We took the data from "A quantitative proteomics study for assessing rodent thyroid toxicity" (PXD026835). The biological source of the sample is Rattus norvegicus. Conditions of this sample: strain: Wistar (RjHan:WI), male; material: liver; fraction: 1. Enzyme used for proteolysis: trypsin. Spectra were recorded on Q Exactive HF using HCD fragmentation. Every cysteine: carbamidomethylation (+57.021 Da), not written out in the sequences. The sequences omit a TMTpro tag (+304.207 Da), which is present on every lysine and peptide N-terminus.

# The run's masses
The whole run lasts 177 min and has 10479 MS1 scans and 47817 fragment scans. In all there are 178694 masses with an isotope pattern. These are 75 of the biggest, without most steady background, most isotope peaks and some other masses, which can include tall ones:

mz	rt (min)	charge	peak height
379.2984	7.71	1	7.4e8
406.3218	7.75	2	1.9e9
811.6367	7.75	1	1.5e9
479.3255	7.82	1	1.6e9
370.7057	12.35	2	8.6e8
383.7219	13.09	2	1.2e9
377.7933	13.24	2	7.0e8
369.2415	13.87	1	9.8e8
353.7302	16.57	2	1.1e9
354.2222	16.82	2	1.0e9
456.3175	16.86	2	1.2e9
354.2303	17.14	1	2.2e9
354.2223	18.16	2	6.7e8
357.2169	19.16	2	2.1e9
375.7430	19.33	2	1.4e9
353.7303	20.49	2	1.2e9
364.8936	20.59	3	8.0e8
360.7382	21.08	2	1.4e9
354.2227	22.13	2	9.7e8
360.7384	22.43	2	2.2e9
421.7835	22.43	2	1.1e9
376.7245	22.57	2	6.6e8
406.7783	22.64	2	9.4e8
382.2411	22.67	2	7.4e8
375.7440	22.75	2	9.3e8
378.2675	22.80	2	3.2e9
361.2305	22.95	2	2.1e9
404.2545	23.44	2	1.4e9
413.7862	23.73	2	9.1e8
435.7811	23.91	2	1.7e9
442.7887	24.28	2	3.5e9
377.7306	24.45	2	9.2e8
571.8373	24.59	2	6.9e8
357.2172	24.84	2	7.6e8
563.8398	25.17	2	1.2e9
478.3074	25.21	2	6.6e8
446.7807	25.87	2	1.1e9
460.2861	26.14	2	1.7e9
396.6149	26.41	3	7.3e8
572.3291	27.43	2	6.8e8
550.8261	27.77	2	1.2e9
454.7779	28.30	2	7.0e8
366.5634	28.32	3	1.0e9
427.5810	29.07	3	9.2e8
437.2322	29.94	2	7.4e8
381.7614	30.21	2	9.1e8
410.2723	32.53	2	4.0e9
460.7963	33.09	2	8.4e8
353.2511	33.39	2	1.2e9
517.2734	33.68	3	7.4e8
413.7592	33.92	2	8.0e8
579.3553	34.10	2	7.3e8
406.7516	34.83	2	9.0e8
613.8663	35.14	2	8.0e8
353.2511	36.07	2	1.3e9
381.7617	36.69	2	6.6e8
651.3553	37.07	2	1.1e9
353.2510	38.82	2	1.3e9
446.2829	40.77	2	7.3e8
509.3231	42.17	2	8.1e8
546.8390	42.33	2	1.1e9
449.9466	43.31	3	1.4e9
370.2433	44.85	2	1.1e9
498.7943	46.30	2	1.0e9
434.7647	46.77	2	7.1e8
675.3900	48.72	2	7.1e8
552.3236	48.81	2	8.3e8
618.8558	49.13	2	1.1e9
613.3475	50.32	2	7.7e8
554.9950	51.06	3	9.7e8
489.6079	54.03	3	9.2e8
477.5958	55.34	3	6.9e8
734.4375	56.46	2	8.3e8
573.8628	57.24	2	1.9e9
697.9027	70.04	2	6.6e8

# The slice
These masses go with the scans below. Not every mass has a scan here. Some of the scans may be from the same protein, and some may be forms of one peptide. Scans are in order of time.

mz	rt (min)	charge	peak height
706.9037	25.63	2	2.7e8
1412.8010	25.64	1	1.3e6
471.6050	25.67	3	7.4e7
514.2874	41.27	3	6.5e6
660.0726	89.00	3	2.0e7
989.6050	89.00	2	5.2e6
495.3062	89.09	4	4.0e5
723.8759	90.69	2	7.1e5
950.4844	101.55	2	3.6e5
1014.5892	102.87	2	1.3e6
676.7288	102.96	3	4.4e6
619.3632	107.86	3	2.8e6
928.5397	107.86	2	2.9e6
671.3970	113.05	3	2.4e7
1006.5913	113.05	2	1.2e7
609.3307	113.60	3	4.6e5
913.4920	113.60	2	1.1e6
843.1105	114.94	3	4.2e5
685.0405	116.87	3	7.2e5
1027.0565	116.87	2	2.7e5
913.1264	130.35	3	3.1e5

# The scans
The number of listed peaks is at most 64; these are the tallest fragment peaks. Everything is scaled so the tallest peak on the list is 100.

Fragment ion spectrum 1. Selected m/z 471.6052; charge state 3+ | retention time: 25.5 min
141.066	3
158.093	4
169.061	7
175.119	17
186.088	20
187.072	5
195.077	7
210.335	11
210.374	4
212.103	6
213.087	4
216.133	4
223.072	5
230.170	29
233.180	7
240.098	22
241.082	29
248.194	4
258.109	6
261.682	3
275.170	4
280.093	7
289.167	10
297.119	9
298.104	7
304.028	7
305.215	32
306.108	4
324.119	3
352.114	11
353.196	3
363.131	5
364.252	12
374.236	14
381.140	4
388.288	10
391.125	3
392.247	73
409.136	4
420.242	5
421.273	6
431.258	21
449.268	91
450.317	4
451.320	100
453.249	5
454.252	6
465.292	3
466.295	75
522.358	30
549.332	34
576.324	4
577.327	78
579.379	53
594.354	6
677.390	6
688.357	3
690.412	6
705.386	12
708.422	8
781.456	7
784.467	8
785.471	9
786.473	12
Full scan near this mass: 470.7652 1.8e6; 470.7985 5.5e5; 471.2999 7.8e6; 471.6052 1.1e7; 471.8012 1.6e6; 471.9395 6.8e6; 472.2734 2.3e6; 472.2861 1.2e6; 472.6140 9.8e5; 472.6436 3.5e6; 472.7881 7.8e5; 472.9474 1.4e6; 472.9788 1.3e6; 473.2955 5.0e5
Top candidate: SGQQEGAK (prob. 0.99)
Protein: Aldehyde dehydrogenase, mitochondrial (Aldh2, P11884)
Interpreted peaks:
141.066	3	?
158.093	4	internal GQ-CO
169.061	7	internal EG-H2O
175.119	17	?
186.088	20	internal GQ
187.072	5	internal EG
195.077	7	?
210.335	11	?
210.374	4	?
212.103	6	?
213.087	4	?
216.133	4	?
223.072	5	?
230.170	29	?
233.180	7	?
240.098	22	internal QE-H2O
241.082	29	?
248.194	4	?
258.109	6	internal QE
261.682	3	y2++
275.170	4	?
280.093	7	?
289.167	10	?
297.119	9	?
298.104	7	?
304.028	7	?
305.215	32	tag ion
306.108	4	?
324.119	3	?
352.114	11	?
353.196	3	?
363.131	5	?
364.252	12	a1
374.236	14	?
381.140	4	?
388.288	10	?
391.125	3	?
392.247	73	b1
409.136	4	?
420.242	5	?
421.273	6	a2
431.258	21	b2-H2O
449.268	91	b2
450.317	4	?
451.320	100	y1
453.249	5	?
454.252	6	?
465.292	3	?
466.295	75	?
522.358	30	y2
549.332	34	a3
576.324	4	?
577.327	78	b3
579.379	53	y3
594.354	6	?
677.390	6	a4
688.357	3	b4-NH3
690.412	6	y4-H2O
705.386	12	b4
708.422	8	y4
781.456	7	?
784.467	8	?
785.471	9	?
786.473	12	?

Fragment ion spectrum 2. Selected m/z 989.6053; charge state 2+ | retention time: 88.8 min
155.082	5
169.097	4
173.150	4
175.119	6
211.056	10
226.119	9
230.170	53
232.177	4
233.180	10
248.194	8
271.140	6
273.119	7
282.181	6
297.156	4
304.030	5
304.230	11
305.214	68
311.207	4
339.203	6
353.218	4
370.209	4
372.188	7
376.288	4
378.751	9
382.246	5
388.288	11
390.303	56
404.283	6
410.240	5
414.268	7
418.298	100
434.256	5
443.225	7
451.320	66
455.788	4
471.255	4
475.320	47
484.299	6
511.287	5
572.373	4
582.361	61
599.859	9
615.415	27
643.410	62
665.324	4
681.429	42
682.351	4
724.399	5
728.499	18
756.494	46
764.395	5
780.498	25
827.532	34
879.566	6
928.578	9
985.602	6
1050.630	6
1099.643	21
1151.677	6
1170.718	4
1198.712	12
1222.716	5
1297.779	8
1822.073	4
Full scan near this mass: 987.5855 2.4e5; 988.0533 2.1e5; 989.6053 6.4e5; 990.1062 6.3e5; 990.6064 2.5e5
Top candidate: LGPALATGNVVVMK (prob. 0.99)
Protein: Aldehyde dehydrogenase, mitochondrial (Aldh2, P11884)
Interpreted peaks:
155.082	5	internal GP
169.097	4	internal PA
173.150	4	?
175.119	6	?
211.056	10	?
226.119	9	internal GPA
230.170	53	?
232.177	4	?
233.180	10	?
248.194	8	?
271.140	6	internal GNV
273.119	7	internal TGN
282.181	6	internal PAL
297.156	4	?
304.030	5	?
304.230	11	?
305.214	68	tag ion
311.207	4	?
339.203	6	internal GPAL
353.218	4	internal PALA
370.209	4	internal GNVV
372.188	7	internal TGNV
376.288	4	?
378.751	9	?
382.246	5	?
388.288	11	?
390.303	56	a1
404.283	6	?
410.240	5	?
414.268	7	?
418.298	100	b1
434.256	5	?
443.225	7	?
451.320	66	y1
455.788	4	?
471.255	4	?
475.320	47	b2
484.299	6	?
511.287	5	internal PALATG
572.373	4	b3
582.361	61	y2
599.859	9	?
615.415	27	a4
643.410	62	b4
665.324	4	?
681.429	42	y3
682.351	4	?
724.399	5	?
728.499	18	a5
756.494	46	b5
764.395	5	?
780.498	25	y4
827.532	34	b6
879.566	6	y5
928.578	9	b7
985.602	6	b8
1050.630	6	y7
1099.643	21	b9
1151.677	6	y8
1170.718	4	a10
1198.712	12	b10
1222.716	5	y9
1297.779	8	b11
1822.073	4	?

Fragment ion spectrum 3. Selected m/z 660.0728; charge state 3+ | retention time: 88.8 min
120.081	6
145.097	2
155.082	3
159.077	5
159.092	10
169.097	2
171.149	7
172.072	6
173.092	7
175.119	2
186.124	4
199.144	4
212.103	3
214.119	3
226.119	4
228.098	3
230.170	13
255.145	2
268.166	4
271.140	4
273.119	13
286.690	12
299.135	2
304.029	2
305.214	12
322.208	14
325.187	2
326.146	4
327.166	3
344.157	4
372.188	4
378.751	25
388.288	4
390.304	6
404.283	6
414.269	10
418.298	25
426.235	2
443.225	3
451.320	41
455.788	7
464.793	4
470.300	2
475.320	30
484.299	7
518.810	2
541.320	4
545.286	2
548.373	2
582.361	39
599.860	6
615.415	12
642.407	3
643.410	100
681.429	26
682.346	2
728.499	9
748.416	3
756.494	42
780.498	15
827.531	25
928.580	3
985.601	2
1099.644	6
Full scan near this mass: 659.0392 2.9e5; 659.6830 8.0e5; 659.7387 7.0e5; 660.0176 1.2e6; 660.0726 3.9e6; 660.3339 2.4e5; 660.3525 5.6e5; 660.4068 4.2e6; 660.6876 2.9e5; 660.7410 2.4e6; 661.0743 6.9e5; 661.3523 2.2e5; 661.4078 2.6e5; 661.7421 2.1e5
The same neutral mass as scan 2, at another charge and at about the same time. Shared peaks include that scan's b6, b7, b8, b9, y1, y2, y3 and y4.
Top candidate: LGPALATGNVVVMK (prob. 0.99)
Protein: Aldehyde dehydrogenase, mitochondrial (Aldh2, P11884)
Interpreted peaks:
120.081	6	?
145.097	2	internal AT-CO
155.082	3	internal GP
159.077	5	internal TG
159.092	10	?
169.097	2	internal PA
171.149	7	internal VV-CO
172.072	6	internal GN
173.092	7	internal AT
175.119	2	?
186.124	4	internal NV-CO
199.144	4	internal VV
212.103	3	?
214.119	3	internal NV
226.119	4	internal GPA
228.098	3	?
230.170	13	?
255.145	2	?
268.166	4	?
271.140	4	internal GNV
273.119	13	internal TGN
286.690	12	?
299.135	2	?
304.029	2	?
305.214	12	tag ion
322.208	14	?
325.187	2	?
326.146	4	?
327.166	3	?
344.157	4	internal ATGN
372.188	4	internal TGNV
378.751	25	?
388.288	4	?
390.304	6	a1
404.283	6	?
414.269	10	?
418.298	25	b1
426.235	2	?
443.225	3	?
451.320	41	y1
455.788	7	?
464.793	4	?
470.300	2	?
475.320	30	b2
484.299	7	?
518.810	2	?
541.320	4	?
545.286	2	?
548.373	2	?
582.361	39	y2
599.860	6	?
615.415	12	a4
642.407	3	?
643.410	100	b4
681.429	26	y3
682.346	2	?
728.499	9	a5
748.416	3	?
756.494	42	b5
780.498	15	y4
827.531	25	b6
928.580	3	b7
985.601	2	b8
1099.644	6	b9

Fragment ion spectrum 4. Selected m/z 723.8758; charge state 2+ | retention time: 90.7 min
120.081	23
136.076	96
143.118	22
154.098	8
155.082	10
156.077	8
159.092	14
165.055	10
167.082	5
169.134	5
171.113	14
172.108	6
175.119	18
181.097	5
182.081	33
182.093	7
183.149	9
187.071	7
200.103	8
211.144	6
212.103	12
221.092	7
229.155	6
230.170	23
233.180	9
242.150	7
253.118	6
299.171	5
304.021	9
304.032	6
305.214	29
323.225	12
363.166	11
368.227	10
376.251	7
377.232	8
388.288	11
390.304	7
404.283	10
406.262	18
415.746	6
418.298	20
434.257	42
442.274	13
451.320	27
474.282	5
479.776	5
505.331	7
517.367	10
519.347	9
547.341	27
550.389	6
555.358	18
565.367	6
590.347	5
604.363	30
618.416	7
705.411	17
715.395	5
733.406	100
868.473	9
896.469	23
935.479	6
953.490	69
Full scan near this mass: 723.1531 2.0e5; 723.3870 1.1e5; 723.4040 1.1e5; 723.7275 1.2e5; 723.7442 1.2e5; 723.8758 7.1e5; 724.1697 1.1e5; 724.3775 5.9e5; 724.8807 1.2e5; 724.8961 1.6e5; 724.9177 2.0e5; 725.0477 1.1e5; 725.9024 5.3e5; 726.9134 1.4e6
Top candidate: ELGEYGLQAY (prob. 0.99)
Protein: Aldehyde dehydrogenase, mitochondrial (Aldh2, P11884)
Interpreted peaks:
120.081	23	?
136.076	96	Y immonium
143.118	22	internal LG-CO
154.098	8	?
155.082	10	?
156.077	8	?
159.092	14	?
165.055	10	?
167.082	5	?
169.134	5	?
171.113	14	internal LG
172.108	6	internal QA-CO
175.119	18	?
181.097	5	?
182.081	33	y1
182.093	7	?
183.149	9	?
187.071	7	internal GE
200.103	8	internal QA
211.144	6	?
212.103	12	?
221.092	7	internal YG
229.155	6	?
230.170	23	?
233.180	9	?
242.150	7	internal LQ
253.118	6	y2
299.171	5	internal GLQ
304.021	9	?
304.032	6	?
305.214	29	tag ion
323.225	12	?
363.166	11	y3-H2O
368.227	10	?
376.251	7	?
377.232	8	?
388.288	11	?
390.304	7	?
404.283	10	?
406.262	18	a1
415.746	6	?
418.298	20	?
434.257	42	b1
442.274	13	?
451.320	27	?
474.282	5	?
479.776	5	?
505.331	7	?
517.367	10	?
519.347	9	a2
547.341	27	b2
550.389	6	?
555.358	18	?
565.367	6	?
590.347	5	?
604.363	30	b3
618.416	7	?
705.411	17	a4
715.395	5	b4-H2O
733.406	100	b4
868.473	9	a5
896.469	23	b5
935.479	6	b6-H2O
953.490	69	b6

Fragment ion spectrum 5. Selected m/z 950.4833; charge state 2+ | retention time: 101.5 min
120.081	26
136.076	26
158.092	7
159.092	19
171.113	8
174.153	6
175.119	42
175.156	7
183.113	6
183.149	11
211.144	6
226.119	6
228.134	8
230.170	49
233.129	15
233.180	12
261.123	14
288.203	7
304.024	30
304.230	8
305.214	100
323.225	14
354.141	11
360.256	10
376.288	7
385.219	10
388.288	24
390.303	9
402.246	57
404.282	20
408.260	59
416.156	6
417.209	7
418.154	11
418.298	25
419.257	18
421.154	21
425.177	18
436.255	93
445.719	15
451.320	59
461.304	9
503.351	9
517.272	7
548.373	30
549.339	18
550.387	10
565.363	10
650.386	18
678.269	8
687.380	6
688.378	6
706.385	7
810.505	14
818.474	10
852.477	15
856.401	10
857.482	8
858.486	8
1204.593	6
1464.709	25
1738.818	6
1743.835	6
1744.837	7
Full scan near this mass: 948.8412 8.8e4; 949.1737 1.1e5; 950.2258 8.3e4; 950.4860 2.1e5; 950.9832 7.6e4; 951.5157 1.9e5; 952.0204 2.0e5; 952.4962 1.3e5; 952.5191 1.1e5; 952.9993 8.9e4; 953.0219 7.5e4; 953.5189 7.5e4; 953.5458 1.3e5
Top candidate: MPYCWAVAVDNLR as its M+1 isotope (prob. 0.99)
Protein: NAD kinase 2, mitochondrial (Nadk2, A0A096MKG5)
Interpreted peaks:
120.081	26	?
136.076	26	Y immonium
158.092	7	y1-NH3
159.092	19	W immonium
171.113	8	?
174.153	6	?
175.119	42	y1
175.156	7	?
183.113	6	?
183.149	11	?
211.144	6	?
226.119	6	?
228.134	8	?
230.170	49	?
233.129	15	?
233.180	12	?
261.123	14	?
288.203	7	y2
304.024	30	?
304.230	8	?
305.214	100	tag ion
323.225	14	?
354.141	11	?
360.256	10	?
376.288	7	?
385.219	10	y3-NH3
388.288	24	?
390.303	9	?
402.246	57	y3
404.282	20	?
408.260	59	a1
416.156	6	?
417.209	7	?
418.154	11	internal CWA
418.298	25	?
419.257	18	?
421.154	21	internal PYC
425.177	18	?
436.255	93	b1
445.719	15	?
451.320	59	?
461.304	9	?
503.351	9	?
517.272	7	y4
548.373	30	?
549.339	18	?
550.387	10	?
565.363	10	?
650.386	18	?
678.269	8	internal PYCWA
687.380	6	y6
688.378	6	y6 isotope
706.385	7	?
810.505	14	?
818.474	10	?
852.477	15	?
856.401	10	b4
857.482	8	y8
858.486	8	y8 isotope
1204.593	6	?
1464.709	25	?
1738.818	6	?
1743.835	6	?
1744.837	7	?

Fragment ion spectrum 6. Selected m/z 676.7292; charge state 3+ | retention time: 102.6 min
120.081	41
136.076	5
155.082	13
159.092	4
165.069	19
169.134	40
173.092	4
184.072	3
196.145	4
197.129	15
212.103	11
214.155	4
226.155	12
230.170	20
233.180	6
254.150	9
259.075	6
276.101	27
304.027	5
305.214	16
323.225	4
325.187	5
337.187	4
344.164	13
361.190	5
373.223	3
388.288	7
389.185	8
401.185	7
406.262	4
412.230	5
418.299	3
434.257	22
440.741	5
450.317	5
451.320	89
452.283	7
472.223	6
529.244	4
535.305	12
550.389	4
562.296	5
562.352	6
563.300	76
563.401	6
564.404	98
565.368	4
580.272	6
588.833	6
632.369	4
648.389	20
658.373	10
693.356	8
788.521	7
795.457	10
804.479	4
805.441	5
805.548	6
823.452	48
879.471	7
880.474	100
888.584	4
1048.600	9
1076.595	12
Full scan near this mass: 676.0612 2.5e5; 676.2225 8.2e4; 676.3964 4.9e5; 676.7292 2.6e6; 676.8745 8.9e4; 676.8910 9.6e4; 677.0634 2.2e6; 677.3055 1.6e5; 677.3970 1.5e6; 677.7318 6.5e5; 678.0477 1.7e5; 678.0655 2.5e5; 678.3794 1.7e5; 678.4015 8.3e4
Top candidate: EEIFGPVM[Oxidation]QILK (prob. 0.99)
Protein: Aldehyde dehydrogenase, mitochondrial (Aldh2, P11884)
Interpreted peaks:
120.081	41	F immonium
136.076	5	?
155.082	13	internal GP
159.092	4	?
165.069	19	?
169.134	40	internal PV-CO
173.092	4	?
184.072	3	?
196.145	4	?
197.129	15	internal PV
212.103	11	?
214.155	4	?
226.155	12	?
230.170	20	?
233.180	6	?
254.150	9	internal GPV
259.075	6	?
276.101	27	internal M[Oxidation]Q
304.027	5	?
305.214	16	tag ion
323.225	4	?
325.187	5	?
337.187	4	?
344.164	13	internal PVM[Oxidation]
361.190	5	?
373.223	3	?
388.288	7	?
389.185	8	internal M[Oxidation]QI
401.185	7	internal GPVM[Oxidation]
406.262	4	a1
412.230	5	?
418.299	3	?
434.257	22	b1
440.741	5	?
450.317	5	?
451.320	89	y1
452.283	7	?
472.223	6	internal PVM[Oxidation]Q
529.244	4	?
535.305	12	a2
550.389	4	?
562.296	5	?
562.352	6	?
563.300	76	b2
563.401	6	?
564.404	98	y2
565.368	4	?
580.272	6	?
588.833	6	?
632.369	4	?
648.389	20	a3
658.373	10	b3-H2O
693.356	8	?
788.521	7	y4-NH3
795.457	10	a4
804.479	4	?
805.441	5	b4-H2O
805.548	6	y4
823.452	48	b4
879.471	7	?
880.474	100	b5
888.584	4	y5-CH4SO
1048.600	9	a7
1076.595	12	b7

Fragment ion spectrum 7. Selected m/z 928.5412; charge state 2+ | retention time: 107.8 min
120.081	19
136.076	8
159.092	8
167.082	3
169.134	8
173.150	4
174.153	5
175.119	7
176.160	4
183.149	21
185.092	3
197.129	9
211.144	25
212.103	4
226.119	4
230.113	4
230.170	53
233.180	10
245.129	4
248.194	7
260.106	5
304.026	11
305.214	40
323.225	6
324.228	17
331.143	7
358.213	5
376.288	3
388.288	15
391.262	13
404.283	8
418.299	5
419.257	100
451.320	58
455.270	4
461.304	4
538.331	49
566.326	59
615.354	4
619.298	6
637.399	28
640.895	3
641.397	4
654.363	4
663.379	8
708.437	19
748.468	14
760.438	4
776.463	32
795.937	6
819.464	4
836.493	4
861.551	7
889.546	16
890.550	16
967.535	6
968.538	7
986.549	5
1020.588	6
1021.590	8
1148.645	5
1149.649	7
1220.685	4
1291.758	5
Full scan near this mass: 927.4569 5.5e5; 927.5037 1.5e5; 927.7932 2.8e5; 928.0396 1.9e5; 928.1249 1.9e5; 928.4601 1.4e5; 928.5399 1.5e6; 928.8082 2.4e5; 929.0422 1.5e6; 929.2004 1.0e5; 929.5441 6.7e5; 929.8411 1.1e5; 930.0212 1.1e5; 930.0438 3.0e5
Top candidate: NFPLLMQAWK (prob. 0.99)
Protein: Aldehyde dehydrogenase, mitochondrial (Aldh2, P11884)
Interpreted peaks:
120.081	19	F immonium
136.076	8	?
159.092	8	W immonium
167.082	3	?
169.134	8	?
173.150	4	?
174.153	5	?
175.119	7	?
176.160	4	?
183.149	21	internal PL-CO
185.092	3	?
197.129	9	?
211.144	25	internal PL
212.103	4	?
226.119	4	?
230.113	4	?
230.170	53	?
233.180	10	?
245.129	4	internal FP
248.194	7	?
260.106	5	internal MQ
304.026	11	?
305.214	40	tag ion
323.225	6	?
324.228	17	internal PLL
331.143	7	internal MQA
358.213	5	internal FPL
376.288	3	?
388.288	15	?
391.262	13	a1
404.283	8	?
418.299	5	?
419.257	100	b1
451.320	58	y1
455.270	4	internal PLLM
461.304	4	?
538.331	49	a2
566.326	59	b2
615.354	4	?
619.298	6	?
637.399	28	y2
640.895	3	?
641.397	4	?
654.363	4	internal PLLMQA
663.379	8	b3
708.437	19	y3
748.468	14	a4
760.438	4	?
776.463	32	b4
795.937	6	?
819.464	4	y4-NH3
836.493	4	y4
861.551	7	a5
889.546	16	b5
890.550	16	b5 isotope
967.535	6	y5
968.538	7	?
986.549	5	?
1020.588	6	b6
1021.590	8	?
1148.645	5	b7
1149.649	7	b7 isotope
1220.685	4	?
1291.758	5	?

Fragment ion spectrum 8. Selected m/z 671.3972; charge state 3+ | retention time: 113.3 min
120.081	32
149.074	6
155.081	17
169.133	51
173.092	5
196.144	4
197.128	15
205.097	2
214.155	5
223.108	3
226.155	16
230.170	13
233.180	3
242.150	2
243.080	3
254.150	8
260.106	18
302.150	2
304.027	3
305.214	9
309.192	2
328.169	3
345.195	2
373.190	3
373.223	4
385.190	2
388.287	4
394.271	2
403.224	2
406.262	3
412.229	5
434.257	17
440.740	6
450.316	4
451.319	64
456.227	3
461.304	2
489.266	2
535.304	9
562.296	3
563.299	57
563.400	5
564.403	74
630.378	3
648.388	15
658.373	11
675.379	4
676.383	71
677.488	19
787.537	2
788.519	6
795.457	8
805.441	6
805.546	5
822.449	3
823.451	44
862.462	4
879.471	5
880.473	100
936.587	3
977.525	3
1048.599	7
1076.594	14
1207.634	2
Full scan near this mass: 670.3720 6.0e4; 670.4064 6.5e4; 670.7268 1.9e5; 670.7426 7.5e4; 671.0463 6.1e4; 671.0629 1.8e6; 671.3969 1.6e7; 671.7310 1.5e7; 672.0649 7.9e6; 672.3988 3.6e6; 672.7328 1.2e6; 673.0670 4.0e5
Against scan 6, this peptide measures about 16.00 Da lighter. Shared peaks include scan 6's b1, b2, b4, b5, b7, y1, y2 and y4.
Top candidate: EEIFGPVMQILK (prob. 0.99)
Protein: Aldehyde dehydrogenase, mitochondrial (Aldh2, P11884)
Interpreted peaks:
120.081	32	F immonium
149.074	6	?
155.081	17	internal GP
169.133	51	internal PV-CO
173.092	5	?
196.144	4	?
197.128	15	internal PV
205.097	2	internal FG
214.155	5	internal QI-CO
223.108	3	?
226.155	16	?
230.170	13	?
233.180	3	?
242.150	2	internal QI
243.080	3	?
254.150	8	internal GPV
260.106	18	internal MQ
302.150	2	internal FGP
304.027	3	?
305.214	9	tag ion
309.192	2	?
328.169	3	internal PVM
345.195	2	?
373.190	3	internal MQI
373.223	4	?
385.190	2	internal GPVM
388.287	4	?
394.271	2	?
403.224	2	?
406.262	3	a1
412.229	5	?
434.257	17	b1
440.740	6	?
450.316	4	?
451.319	64	y1
456.227	3	internal PVMQ
461.304	2	?
489.266	2	?
535.304	9	a2
562.296	3	?
563.299	57	b2
563.400	5	?
564.403	74	y2
630.378	3	?
648.388	15	a3
658.373	11	b3-H2O
675.379	4	?
676.383	71	b3
677.488	19	y3
787.537	2	y4-H2O
788.519	6	y4-NH3
795.457	8	a4
805.441	6	b4-H2O
805.546	5	y4
822.449	3	?
823.451	44	b4
862.462	4	b5-H2O
879.471	5	?
880.473	100	b5
936.587	3	y5
977.525	3	b6
1048.599	7	a7
1076.594	14	b7
1207.634	2	b8

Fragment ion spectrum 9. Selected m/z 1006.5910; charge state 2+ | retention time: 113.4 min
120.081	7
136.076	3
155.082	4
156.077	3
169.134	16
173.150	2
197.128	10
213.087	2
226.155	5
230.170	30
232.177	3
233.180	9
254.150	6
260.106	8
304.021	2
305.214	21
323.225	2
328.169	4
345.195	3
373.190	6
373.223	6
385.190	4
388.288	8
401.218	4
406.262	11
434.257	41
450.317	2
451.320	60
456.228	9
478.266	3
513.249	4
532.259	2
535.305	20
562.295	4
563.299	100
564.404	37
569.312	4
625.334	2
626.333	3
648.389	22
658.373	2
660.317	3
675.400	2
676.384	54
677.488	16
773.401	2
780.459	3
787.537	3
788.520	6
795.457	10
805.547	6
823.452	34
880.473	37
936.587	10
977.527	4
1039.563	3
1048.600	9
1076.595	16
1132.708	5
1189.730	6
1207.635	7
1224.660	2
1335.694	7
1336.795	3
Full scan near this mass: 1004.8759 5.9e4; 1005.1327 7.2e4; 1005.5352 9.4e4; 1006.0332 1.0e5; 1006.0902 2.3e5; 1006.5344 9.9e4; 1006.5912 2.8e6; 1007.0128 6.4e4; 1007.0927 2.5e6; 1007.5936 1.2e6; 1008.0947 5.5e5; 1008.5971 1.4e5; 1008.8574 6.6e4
The same neutral mass as scan 8, at another charge and at about the same time. Recurring here: that scan's b6, b7, b8, y1, y2, y3, y4 and y5.
Top candidate: EEIFGPVMQILK (prob. 0.99)
Protein: Aldehyde dehydrogenase, mitochondrial (Aldh2, P11884)
Interpreted peaks:
120.081	7	F immonium
136.076	3	?
155.082	4	internal GP
156.077	3	?
169.134	16	internal PV-CO
173.150	2	?
197.128	10	internal PV
213.087	2	?
226.155	5	?
230.170	30	?
232.177	3	?
233.180	9	?
254.150	6	internal GPV
260.106	8	internal MQ
304.021	2	?
305.214	21	tag ion
323.225	2	?
328.169	4	internal PVM
345.195	3	?
373.190	6	internal MQI
373.223	6	?
385.190	4	internal GPVM
388.288	8	?
401.218	4	internal FGPV
406.262	11	a1
434.257	41	b1
450.317	2	?
451.320	60	y1
456.228	9	internal PVMQ
478.266	3	?
513.249	4	?
532.259	2	?
535.305	20	a2
562.295	4	?
563.299	100	b2
564.404	37	y2
569.312	4	internal PVMQI
625.334	2	?
626.333	3	?
648.389	22	a3
658.373	2	b3-H2O
660.317	3	?
675.400	2	?
676.384	54	b3
677.488	16	y3
773.401	2	?
780.459	3	?
787.537	3	y4-H2O
788.520	6	y4-NH3
795.457	10	a4
805.547	6	y4
823.452	34	b4
880.473	37	b5
936.587	10	y5
977.527	4	b6
1039.563	3	?
1048.600	9	a7
1076.595	16	b7
1132.708	5	y7
1189.730	6	y8
1207.635	7	b8
1224.660	2	?
1335.694	7	b9
1336.795	3	y9

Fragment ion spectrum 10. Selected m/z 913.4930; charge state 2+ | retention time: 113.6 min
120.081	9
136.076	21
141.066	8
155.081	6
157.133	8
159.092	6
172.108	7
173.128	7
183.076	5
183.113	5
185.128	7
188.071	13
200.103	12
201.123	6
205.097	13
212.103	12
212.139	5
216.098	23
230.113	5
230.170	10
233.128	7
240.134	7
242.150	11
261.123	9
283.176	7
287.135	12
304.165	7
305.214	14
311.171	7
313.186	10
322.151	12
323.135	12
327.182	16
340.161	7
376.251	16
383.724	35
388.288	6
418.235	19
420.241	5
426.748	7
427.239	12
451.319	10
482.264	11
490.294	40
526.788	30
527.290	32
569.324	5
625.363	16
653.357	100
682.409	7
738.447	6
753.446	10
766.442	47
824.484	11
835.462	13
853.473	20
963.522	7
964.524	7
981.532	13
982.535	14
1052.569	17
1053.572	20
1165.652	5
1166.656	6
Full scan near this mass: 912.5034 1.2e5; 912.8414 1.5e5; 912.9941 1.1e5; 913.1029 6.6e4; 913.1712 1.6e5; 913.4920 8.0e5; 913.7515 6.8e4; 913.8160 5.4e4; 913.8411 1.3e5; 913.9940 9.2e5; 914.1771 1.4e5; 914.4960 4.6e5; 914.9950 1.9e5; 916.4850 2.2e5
Top candidate: ANYLSQALQAGTVW (prob. 0.99)
Protein: Aldehyde dehydrogenase, mitochondrial (Aldh2, P11884)
Interpreted peaks:
120.081	9	?
136.076	21	Y immonium
141.066	8	?
155.081	6	?
157.133	8	internal AL-CO
159.092	6	W immonium
172.108	7	internal QA-CO
173.128	7	internal LS-CO
183.076	5	?
183.113	5	internal LS-H2O
185.128	7	internal AL
188.071	13	?
200.103	12	internal QA
201.123	6	internal LS
205.097	13	y1
212.103	12	internal AGT-H2O
212.139	5	?
216.098	23	internal SQ
230.113	5	internal AGT
230.170	10	?
233.128	7	?
240.134	7	?
242.150	11	internal LQ
261.123	9	?
283.176	7	?
287.135	12	internal SQA
304.165	7	y2
305.214	14	tag ion
311.171	7	?
313.186	10	internal QAL
322.151	12	?
323.135	12	?
327.182	16	?
340.161	7	?
376.251	16	b1
383.724	35	?
388.288	6	?
418.235	19	?
420.241	5	?
426.748	7	?
427.239	12	?
451.319	10	?
482.264	11	?
490.294	40	b2
526.788	30	?
527.290	32	?
569.324	5	?
625.363	16	a3
653.357	100	b3
682.409	7	?
738.447	6	a4
753.446	10	?
766.442	47	b4
824.484	11	?
835.462	13	b5-H2O
853.473	20	b5
963.522	7	b6-H2O
964.524	7	b6-H2O isotope
981.532	13	b6
982.535	14	b6 isotope
1052.569	17	b7
1053.572	20	b7 isotope
1165.652	5	b8
1166.656	6	b8 isotope

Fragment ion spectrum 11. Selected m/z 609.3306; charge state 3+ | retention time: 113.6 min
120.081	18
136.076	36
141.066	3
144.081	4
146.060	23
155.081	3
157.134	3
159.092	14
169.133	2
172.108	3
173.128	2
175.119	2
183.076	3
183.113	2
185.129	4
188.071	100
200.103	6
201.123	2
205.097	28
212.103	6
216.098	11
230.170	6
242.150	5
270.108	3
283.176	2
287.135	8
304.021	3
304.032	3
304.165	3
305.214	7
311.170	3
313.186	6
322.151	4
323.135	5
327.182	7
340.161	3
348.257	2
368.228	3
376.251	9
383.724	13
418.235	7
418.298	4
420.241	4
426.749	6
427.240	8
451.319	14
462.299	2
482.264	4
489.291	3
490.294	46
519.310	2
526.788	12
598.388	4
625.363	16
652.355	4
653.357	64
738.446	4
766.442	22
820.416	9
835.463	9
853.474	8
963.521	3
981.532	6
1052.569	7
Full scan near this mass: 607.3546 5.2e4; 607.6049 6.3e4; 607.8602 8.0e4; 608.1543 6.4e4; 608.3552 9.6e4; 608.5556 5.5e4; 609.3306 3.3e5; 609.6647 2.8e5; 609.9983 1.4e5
The same neutral mass as scan 10, in a different charge state and at about the same time. Recurring here: scan 10's b2, b3, b4, b5, b6, b7, y1 and y2.
Top candidate: ANYLSQALQAGTVW (prob. 0.99)
Protein: Aldehyde dehydrogenase, mitochondrial (Aldh2, P11884)
Interpreted peaks:
120.081	18	?
136.076	36	Y immonium
141.066	3	?
144.081	4	?
146.060	23	?
155.081	3	?
157.134	3	internal AL-CO
159.092	14	W immonium
169.133	2	?
172.108	3	internal QA-CO
173.128	2	internal LS-CO
175.119	2	?
183.076	3	?
183.113	2	internal LS-H2O
185.129	4	internal AL
188.071	100	?
200.103	6	internal QA
201.123	2	internal LS
205.097	28	y1
212.103	6	?
216.098	11	internal SQ
230.170	6	?
242.150	5	internal LQ
270.108	3	?
283.176	2	?
287.135	8	internal SQA
304.021	3	?
304.032	3	?
304.165	3	y2
305.214	7	tag ion
311.170	3	?
313.186	6	internal QAL
322.151	4	?
323.135	5	?
327.182	7	?
340.161	3	?
348.257	2	a1
368.228	3	?
376.251	9	b1
383.724	13	?
418.235	7	?
418.298	4	?
420.241	4	?
426.749	6	?
427.240	8	?
451.319	14	?
462.299	2	a2
482.264	4	?
489.291	3	?
490.294	46	b2
519.310	2	?
526.788	12	?
598.388	4	?
625.363	16	a3
652.355	4	?
653.357	64	b3
738.446	4	a4
766.442	22	b4
820.416	9	?
835.463	9	b5-H2O
853.474	8	b5
963.521	3	b6-H2O
981.532	6	b6
1052.569	7	b7

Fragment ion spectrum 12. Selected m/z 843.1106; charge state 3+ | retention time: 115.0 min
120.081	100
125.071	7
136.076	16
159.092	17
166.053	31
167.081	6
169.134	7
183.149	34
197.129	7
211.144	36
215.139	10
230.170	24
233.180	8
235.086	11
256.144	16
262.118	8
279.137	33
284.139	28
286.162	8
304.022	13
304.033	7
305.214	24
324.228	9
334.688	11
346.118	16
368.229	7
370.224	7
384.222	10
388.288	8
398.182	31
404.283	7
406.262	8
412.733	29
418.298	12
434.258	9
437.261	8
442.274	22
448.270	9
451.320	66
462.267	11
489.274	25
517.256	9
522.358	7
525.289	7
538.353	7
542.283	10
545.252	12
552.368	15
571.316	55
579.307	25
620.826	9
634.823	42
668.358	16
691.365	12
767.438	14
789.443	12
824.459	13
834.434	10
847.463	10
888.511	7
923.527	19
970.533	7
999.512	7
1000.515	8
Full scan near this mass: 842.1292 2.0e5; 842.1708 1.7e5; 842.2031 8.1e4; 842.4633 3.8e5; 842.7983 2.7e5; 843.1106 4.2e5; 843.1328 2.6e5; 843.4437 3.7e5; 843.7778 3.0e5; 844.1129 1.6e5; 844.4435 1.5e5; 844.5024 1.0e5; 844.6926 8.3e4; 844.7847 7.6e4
Top candidate: HEPVGVCGQIIPWNFPLLM[Oxidation] (prob. 0.99)
Protein: Aldehyde dehydrogenase, mitochondrial (Aldh2, P11884)
Interpreted peaks:
120.081	100	F immonium
125.071	7	?
136.076	16	?
159.092	17	W immonium
166.053	31	y1
167.081	6	?
169.134	7	internal PV-CO
183.149	34	internal IP-CO
197.129	7	internal PV
211.144	36	internal IP
215.139	10	y2-CH4SO
230.170	24	?
233.180	8	?
235.086	11	?
256.144	16	internal PW-CO
262.118	8	internal NF
279.137	33	y2
284.139	28	internal PW
286.162	8	b2++
304.022	13	?
304.033	7	?
305.214	24	tag ion
324.228	9	internal IIP
334.688	11	b3++
346.118	16	internal CGQ
368.229	7	?
370.224	7	?
384.222	10	b4++
388.288	8	?
398.182	31	internal PWN
404.283	7	?
406.262	8	?
412.733	29	b5++
418.298	12	?
434.258	9	?
437.261	8	?
442.274	22	b1
448.270	9	?
451.320	66	?
462.267	11	b6++
489.274	25	y4
517.256	9	?
522.358	7	?
525.289	7	?
538.353	7	?
542.283	10	b7++
545.252	12	internal PWNF
552.368	15	?
571.316	55	b2
579.307	25	?
620.826	9	?
634.823	42	b9++
668.358	16	?
691.365	12	b10++
767.438	14	b4
789.443	12	?
824.459	13	b5
834.434	10	?
847.463	10	?
888.511	7	?
923.527	19	b6
970.533	7	?
999.512	7	?
1000.515	8	?

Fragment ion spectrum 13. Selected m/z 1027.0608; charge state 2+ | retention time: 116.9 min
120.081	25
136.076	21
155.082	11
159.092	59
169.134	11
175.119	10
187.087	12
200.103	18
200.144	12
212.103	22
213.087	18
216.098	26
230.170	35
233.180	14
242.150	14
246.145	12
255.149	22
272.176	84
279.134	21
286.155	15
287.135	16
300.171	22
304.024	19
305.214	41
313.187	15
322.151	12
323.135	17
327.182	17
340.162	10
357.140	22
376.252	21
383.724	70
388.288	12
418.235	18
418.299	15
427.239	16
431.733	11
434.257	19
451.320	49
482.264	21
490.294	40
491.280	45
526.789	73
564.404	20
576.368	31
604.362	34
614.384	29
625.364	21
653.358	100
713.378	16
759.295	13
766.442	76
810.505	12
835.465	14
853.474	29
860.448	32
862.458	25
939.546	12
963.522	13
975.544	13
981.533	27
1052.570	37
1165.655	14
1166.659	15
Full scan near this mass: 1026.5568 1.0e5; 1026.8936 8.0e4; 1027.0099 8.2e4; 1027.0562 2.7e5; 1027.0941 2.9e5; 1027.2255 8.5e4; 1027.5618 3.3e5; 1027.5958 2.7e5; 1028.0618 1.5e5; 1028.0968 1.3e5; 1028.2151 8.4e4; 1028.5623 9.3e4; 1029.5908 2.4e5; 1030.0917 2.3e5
Compared with scan 10, the neutral mass is about 227.14 Da heavier. Recurring here: scan 10's b1, b2, b3, b4, b5, b6, b7 and b8.
Top candidate: ANYLSQALQAGTVWIN (prob. 0.99)
Protein: Aldehyde dehydrogenase, mitochondrial (Aldh2, P11884)
Interpreted peaks:
120.081	25	?
136.076	21	Y immonium
155.082	11	?
159.092	59	W immonium
169.134	11	?
175.119	10	?
187.087	12	?
200.103	18	?
200.144	12	?
212.103	22	?
213.087	18	?
216.098	26	?
230.170	35	?
233.180	14	?
242.150	14	?
246.145	12	y2
255.149	22	?
272.176	84	?
279.134	21	?
286.155	15	?
287.135	16	internal SQA
300.171	22	?
304.024	19	?
305.214	41	tag ion
313.187	15	internal QAL
322.151	12	?
323.135	17	?
327.182	17	?
340.162	10	?
357.140	22	?
376.252	21	b1
383.724	70	?
388.288	12	?
418.235	18	?
418.299	15	?
427.239	16	?
431.733	11	?
434.257	19	?
451.320	49	?
482.264	21	?
490.294	40	b2
491.280	45	?
526.789	73	?
564.404	20	?
576.368	31	?
604.362	34	?
614.384	29	?
625.364	21	a3
653.358	100	b3
713.378	16	?
759.295	13	?
766.442	76	b4
810.505	12	?
835.465	14	b5-H2O
853.474	29	b5
860.448	32	?
862.458	25	?
939.546	12	?
963.522	13	b6-H2O
975.544	13	?
981.533	27	b6
1052.570	37	b7
1165.655	14	b8
1166.659	15	b8 isotope

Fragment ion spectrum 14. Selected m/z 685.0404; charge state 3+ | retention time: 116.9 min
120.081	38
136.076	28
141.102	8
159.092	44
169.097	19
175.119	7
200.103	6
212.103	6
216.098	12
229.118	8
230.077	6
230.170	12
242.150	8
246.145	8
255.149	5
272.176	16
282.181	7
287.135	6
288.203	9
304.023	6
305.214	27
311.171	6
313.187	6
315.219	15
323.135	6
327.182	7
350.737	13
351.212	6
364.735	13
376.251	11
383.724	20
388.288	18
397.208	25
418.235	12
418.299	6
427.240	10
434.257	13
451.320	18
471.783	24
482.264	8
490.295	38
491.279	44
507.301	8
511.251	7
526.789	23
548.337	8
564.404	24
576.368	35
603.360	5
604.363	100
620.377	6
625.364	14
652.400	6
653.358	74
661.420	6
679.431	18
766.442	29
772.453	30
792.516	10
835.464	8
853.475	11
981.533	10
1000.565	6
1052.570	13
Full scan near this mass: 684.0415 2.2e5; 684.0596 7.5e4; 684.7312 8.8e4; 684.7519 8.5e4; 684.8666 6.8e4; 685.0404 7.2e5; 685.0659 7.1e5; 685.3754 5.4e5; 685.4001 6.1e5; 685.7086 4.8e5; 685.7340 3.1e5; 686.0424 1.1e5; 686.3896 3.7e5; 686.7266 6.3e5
The same neutral mass as scan 13, at another charge and at about the same time. Shared peaks include scan 13's b1, b2, b3, b4, b5, b6, b7 and y2.
Top candidate: ANYLSQALQAGTVWIN (prob. 0.99)
Protein: Aldehyde dehydrogenase, mitochondrial (Aldh2, P11884)
Interpreted peaks:
120.081	38	?
136.076	28	Y immonium
141.102	8	?
159.092	44	W immonium
169.097	19	?
175.119	7	?
200.103	6	?
212.103	6	?
216.098	12	?
229.118	8	y2-NH3
230.077	6	?
230.170	12	?
242.150	8	?
246.145	8	y2
255.149	5	?
272.176	16	?
282.181	7	?
287.135	6	internal SQA
288.203	9	?
304.023	6	?
305.214	27	tag ion
311.171	6	?
313.187	6	internal QAL
315.219	15	?
323.135	6	?
327.182	7	?
350.737	13	?
351.212	6	?
364.735	13	?
376.251	11	b1
383.724	20	?
388.288	18	?
397.208	25	?
418.235	12	?
418.299	6	?
427.240	10	?
434.257	13	?
451.320	18	?
471.783	24	?
482.264	8	?
490.295	38	b2
491.279	44	?
507.301	8	?
511.251	7	?
526.789	23	?
548.337	8	?
564.404	24	?
576.368	35	?
603.360	5	?
604.363	100	?
620.377	6	?
625.364	14	a3
652.400	6	?
653.358	74	b3
661.420	6	?
679.431	18	?
766.442	29	b4
772.453	30	?
792.516	10	?
835.464	8	b5-H2O
853.475	11	b5
981.533	10	b6
1000.565	6	?
1052.570	13	b7

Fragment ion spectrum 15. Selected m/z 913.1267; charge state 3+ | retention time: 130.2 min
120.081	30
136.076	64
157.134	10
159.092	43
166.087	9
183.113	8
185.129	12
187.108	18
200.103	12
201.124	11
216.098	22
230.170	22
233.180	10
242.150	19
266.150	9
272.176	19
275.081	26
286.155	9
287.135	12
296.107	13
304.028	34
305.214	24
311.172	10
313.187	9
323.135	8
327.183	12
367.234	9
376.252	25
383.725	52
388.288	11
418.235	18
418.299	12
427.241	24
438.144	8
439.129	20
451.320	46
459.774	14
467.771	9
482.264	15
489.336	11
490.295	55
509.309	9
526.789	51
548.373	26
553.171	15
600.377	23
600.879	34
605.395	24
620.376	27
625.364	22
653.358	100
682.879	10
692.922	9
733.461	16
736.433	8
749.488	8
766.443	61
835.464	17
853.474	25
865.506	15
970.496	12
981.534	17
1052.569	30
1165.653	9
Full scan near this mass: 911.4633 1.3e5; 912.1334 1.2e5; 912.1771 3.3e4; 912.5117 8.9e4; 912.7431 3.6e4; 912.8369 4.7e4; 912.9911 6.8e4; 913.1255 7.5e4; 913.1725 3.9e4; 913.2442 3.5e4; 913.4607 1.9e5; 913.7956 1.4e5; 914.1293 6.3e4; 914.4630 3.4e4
Compared with scan 13, the neutral mass is about 684.25 Da heavier. Shared peaks include that scan's b1, b2, b3, b4, b5, b6, b7 and b8.
Top candidate: ANYLSQALQAGTVWINCYDVF (prob. 0.90)
Protein: Aldehyde dehydrogenase, mitochondrial (Aldh2, P11884)
Interpreted peaks:
120.081	30	F immonium
136.076	64	Y immonium
157.134	10	?
159.092	43	W immonium
166.087	9	y1
183.113	8	?
185.129	12	?
187.108	18	?
200.103	12	?
201.124	11	?
216.098	22	?
230.170	22	?
233.180	10	?
242.150	19	?
266.150	9	?
272.176	19	?
275.081	26	?
286.155	9	?
287.135	12	internal SQA
296.107	13	?
304.028	34	?
305.214	24	tag ion
311.172	10	?
313.187	9	internal QAL
323.135	8	?
327.183	12	?
367.234	9	?
376.252	25	b1
383.725	52	?
388.288	11	?
418.235	18	?
418.299	12	?
427.241	24	?
438.144	8	internal NCY
439.129	20	internal CYD
451.320	46	?
459.774	14	?
467.771	9	?
482.264	15	?
489.336	11	?
490.295	55	b2
509.309	9	?
526.789	51	?
548.373	26	?
553.171	15	internal NCYD
600.377	23	?
600.879	34	?
605.395	24	?
620.376	27	?
625.364	22	a3
653.358	100	b3
682.879	10	?
692.922	9	?
733.461	16	?
736.433	8	?
749.488	8	?
766.443	61	b4
835.464	17	b5-H2O
853.474	25	b5
865.506	15	?
970.496	12	?
981.534	17	b6
1052.569	30	b7
1165.653	9	b8

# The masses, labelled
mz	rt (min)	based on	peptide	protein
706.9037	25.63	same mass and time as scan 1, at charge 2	SGQQEGAK	Aldh2
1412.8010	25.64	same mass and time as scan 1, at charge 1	SGQQEGAK	Aldh2
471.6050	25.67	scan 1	SGQQEGAK	Aldh2
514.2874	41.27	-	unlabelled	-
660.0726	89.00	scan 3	LGPALATGNVVVMK	Aldh2
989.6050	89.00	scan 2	LGPALATGNVVVMK	Aldh2
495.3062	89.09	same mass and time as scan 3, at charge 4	LGPALATGNVVVMK	Aldh2
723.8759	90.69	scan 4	ELGEYGLQAY	Aldh2
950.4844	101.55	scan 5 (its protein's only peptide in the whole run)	MPYCWAVAVDNLR as its M+1 isotope	Nadk2 (rests on one peptide)
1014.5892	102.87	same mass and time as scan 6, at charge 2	EEIFGPVM[Oxidation]QILK	Aldh2
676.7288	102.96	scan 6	EEIFGPVM[Oxidation]QILK	Aldh2
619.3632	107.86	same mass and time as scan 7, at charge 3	NFPLLMQAWK	Aldh2
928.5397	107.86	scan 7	NFPLLMQAWK	Aldh2
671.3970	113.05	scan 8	EEIFGPVMQILK	Aldh2
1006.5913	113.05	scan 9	EEIFGPVMQILK	Aldh2
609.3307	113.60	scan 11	ANYLSQALQAGTVW	Aldh2
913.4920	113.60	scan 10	ANYLSQALQAGTVW	Aldh2
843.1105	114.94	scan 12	HEPVGVCGQIIPWNFPLLM[Oxidation]	Aldh2
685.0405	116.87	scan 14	ANYLSQALQAGTVWIN	Aldh2
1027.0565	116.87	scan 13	ANYLSQALQAGTVWIN	Aldh2
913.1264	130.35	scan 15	ANYLSQALQAGTVWINCYDVF	Aldh2

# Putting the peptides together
- Scans 1, 2, 3, 4, 6, 7, 8, 9, 10, 11, 12, 13, 14 and 15: 9 peptides of Aldehyde dehydrogenase, mitochondrial (Aldh2, P11884). These scans cover residues 175-211, 378-385, 417-428, 458-478 and 495-504 of its 519 residues.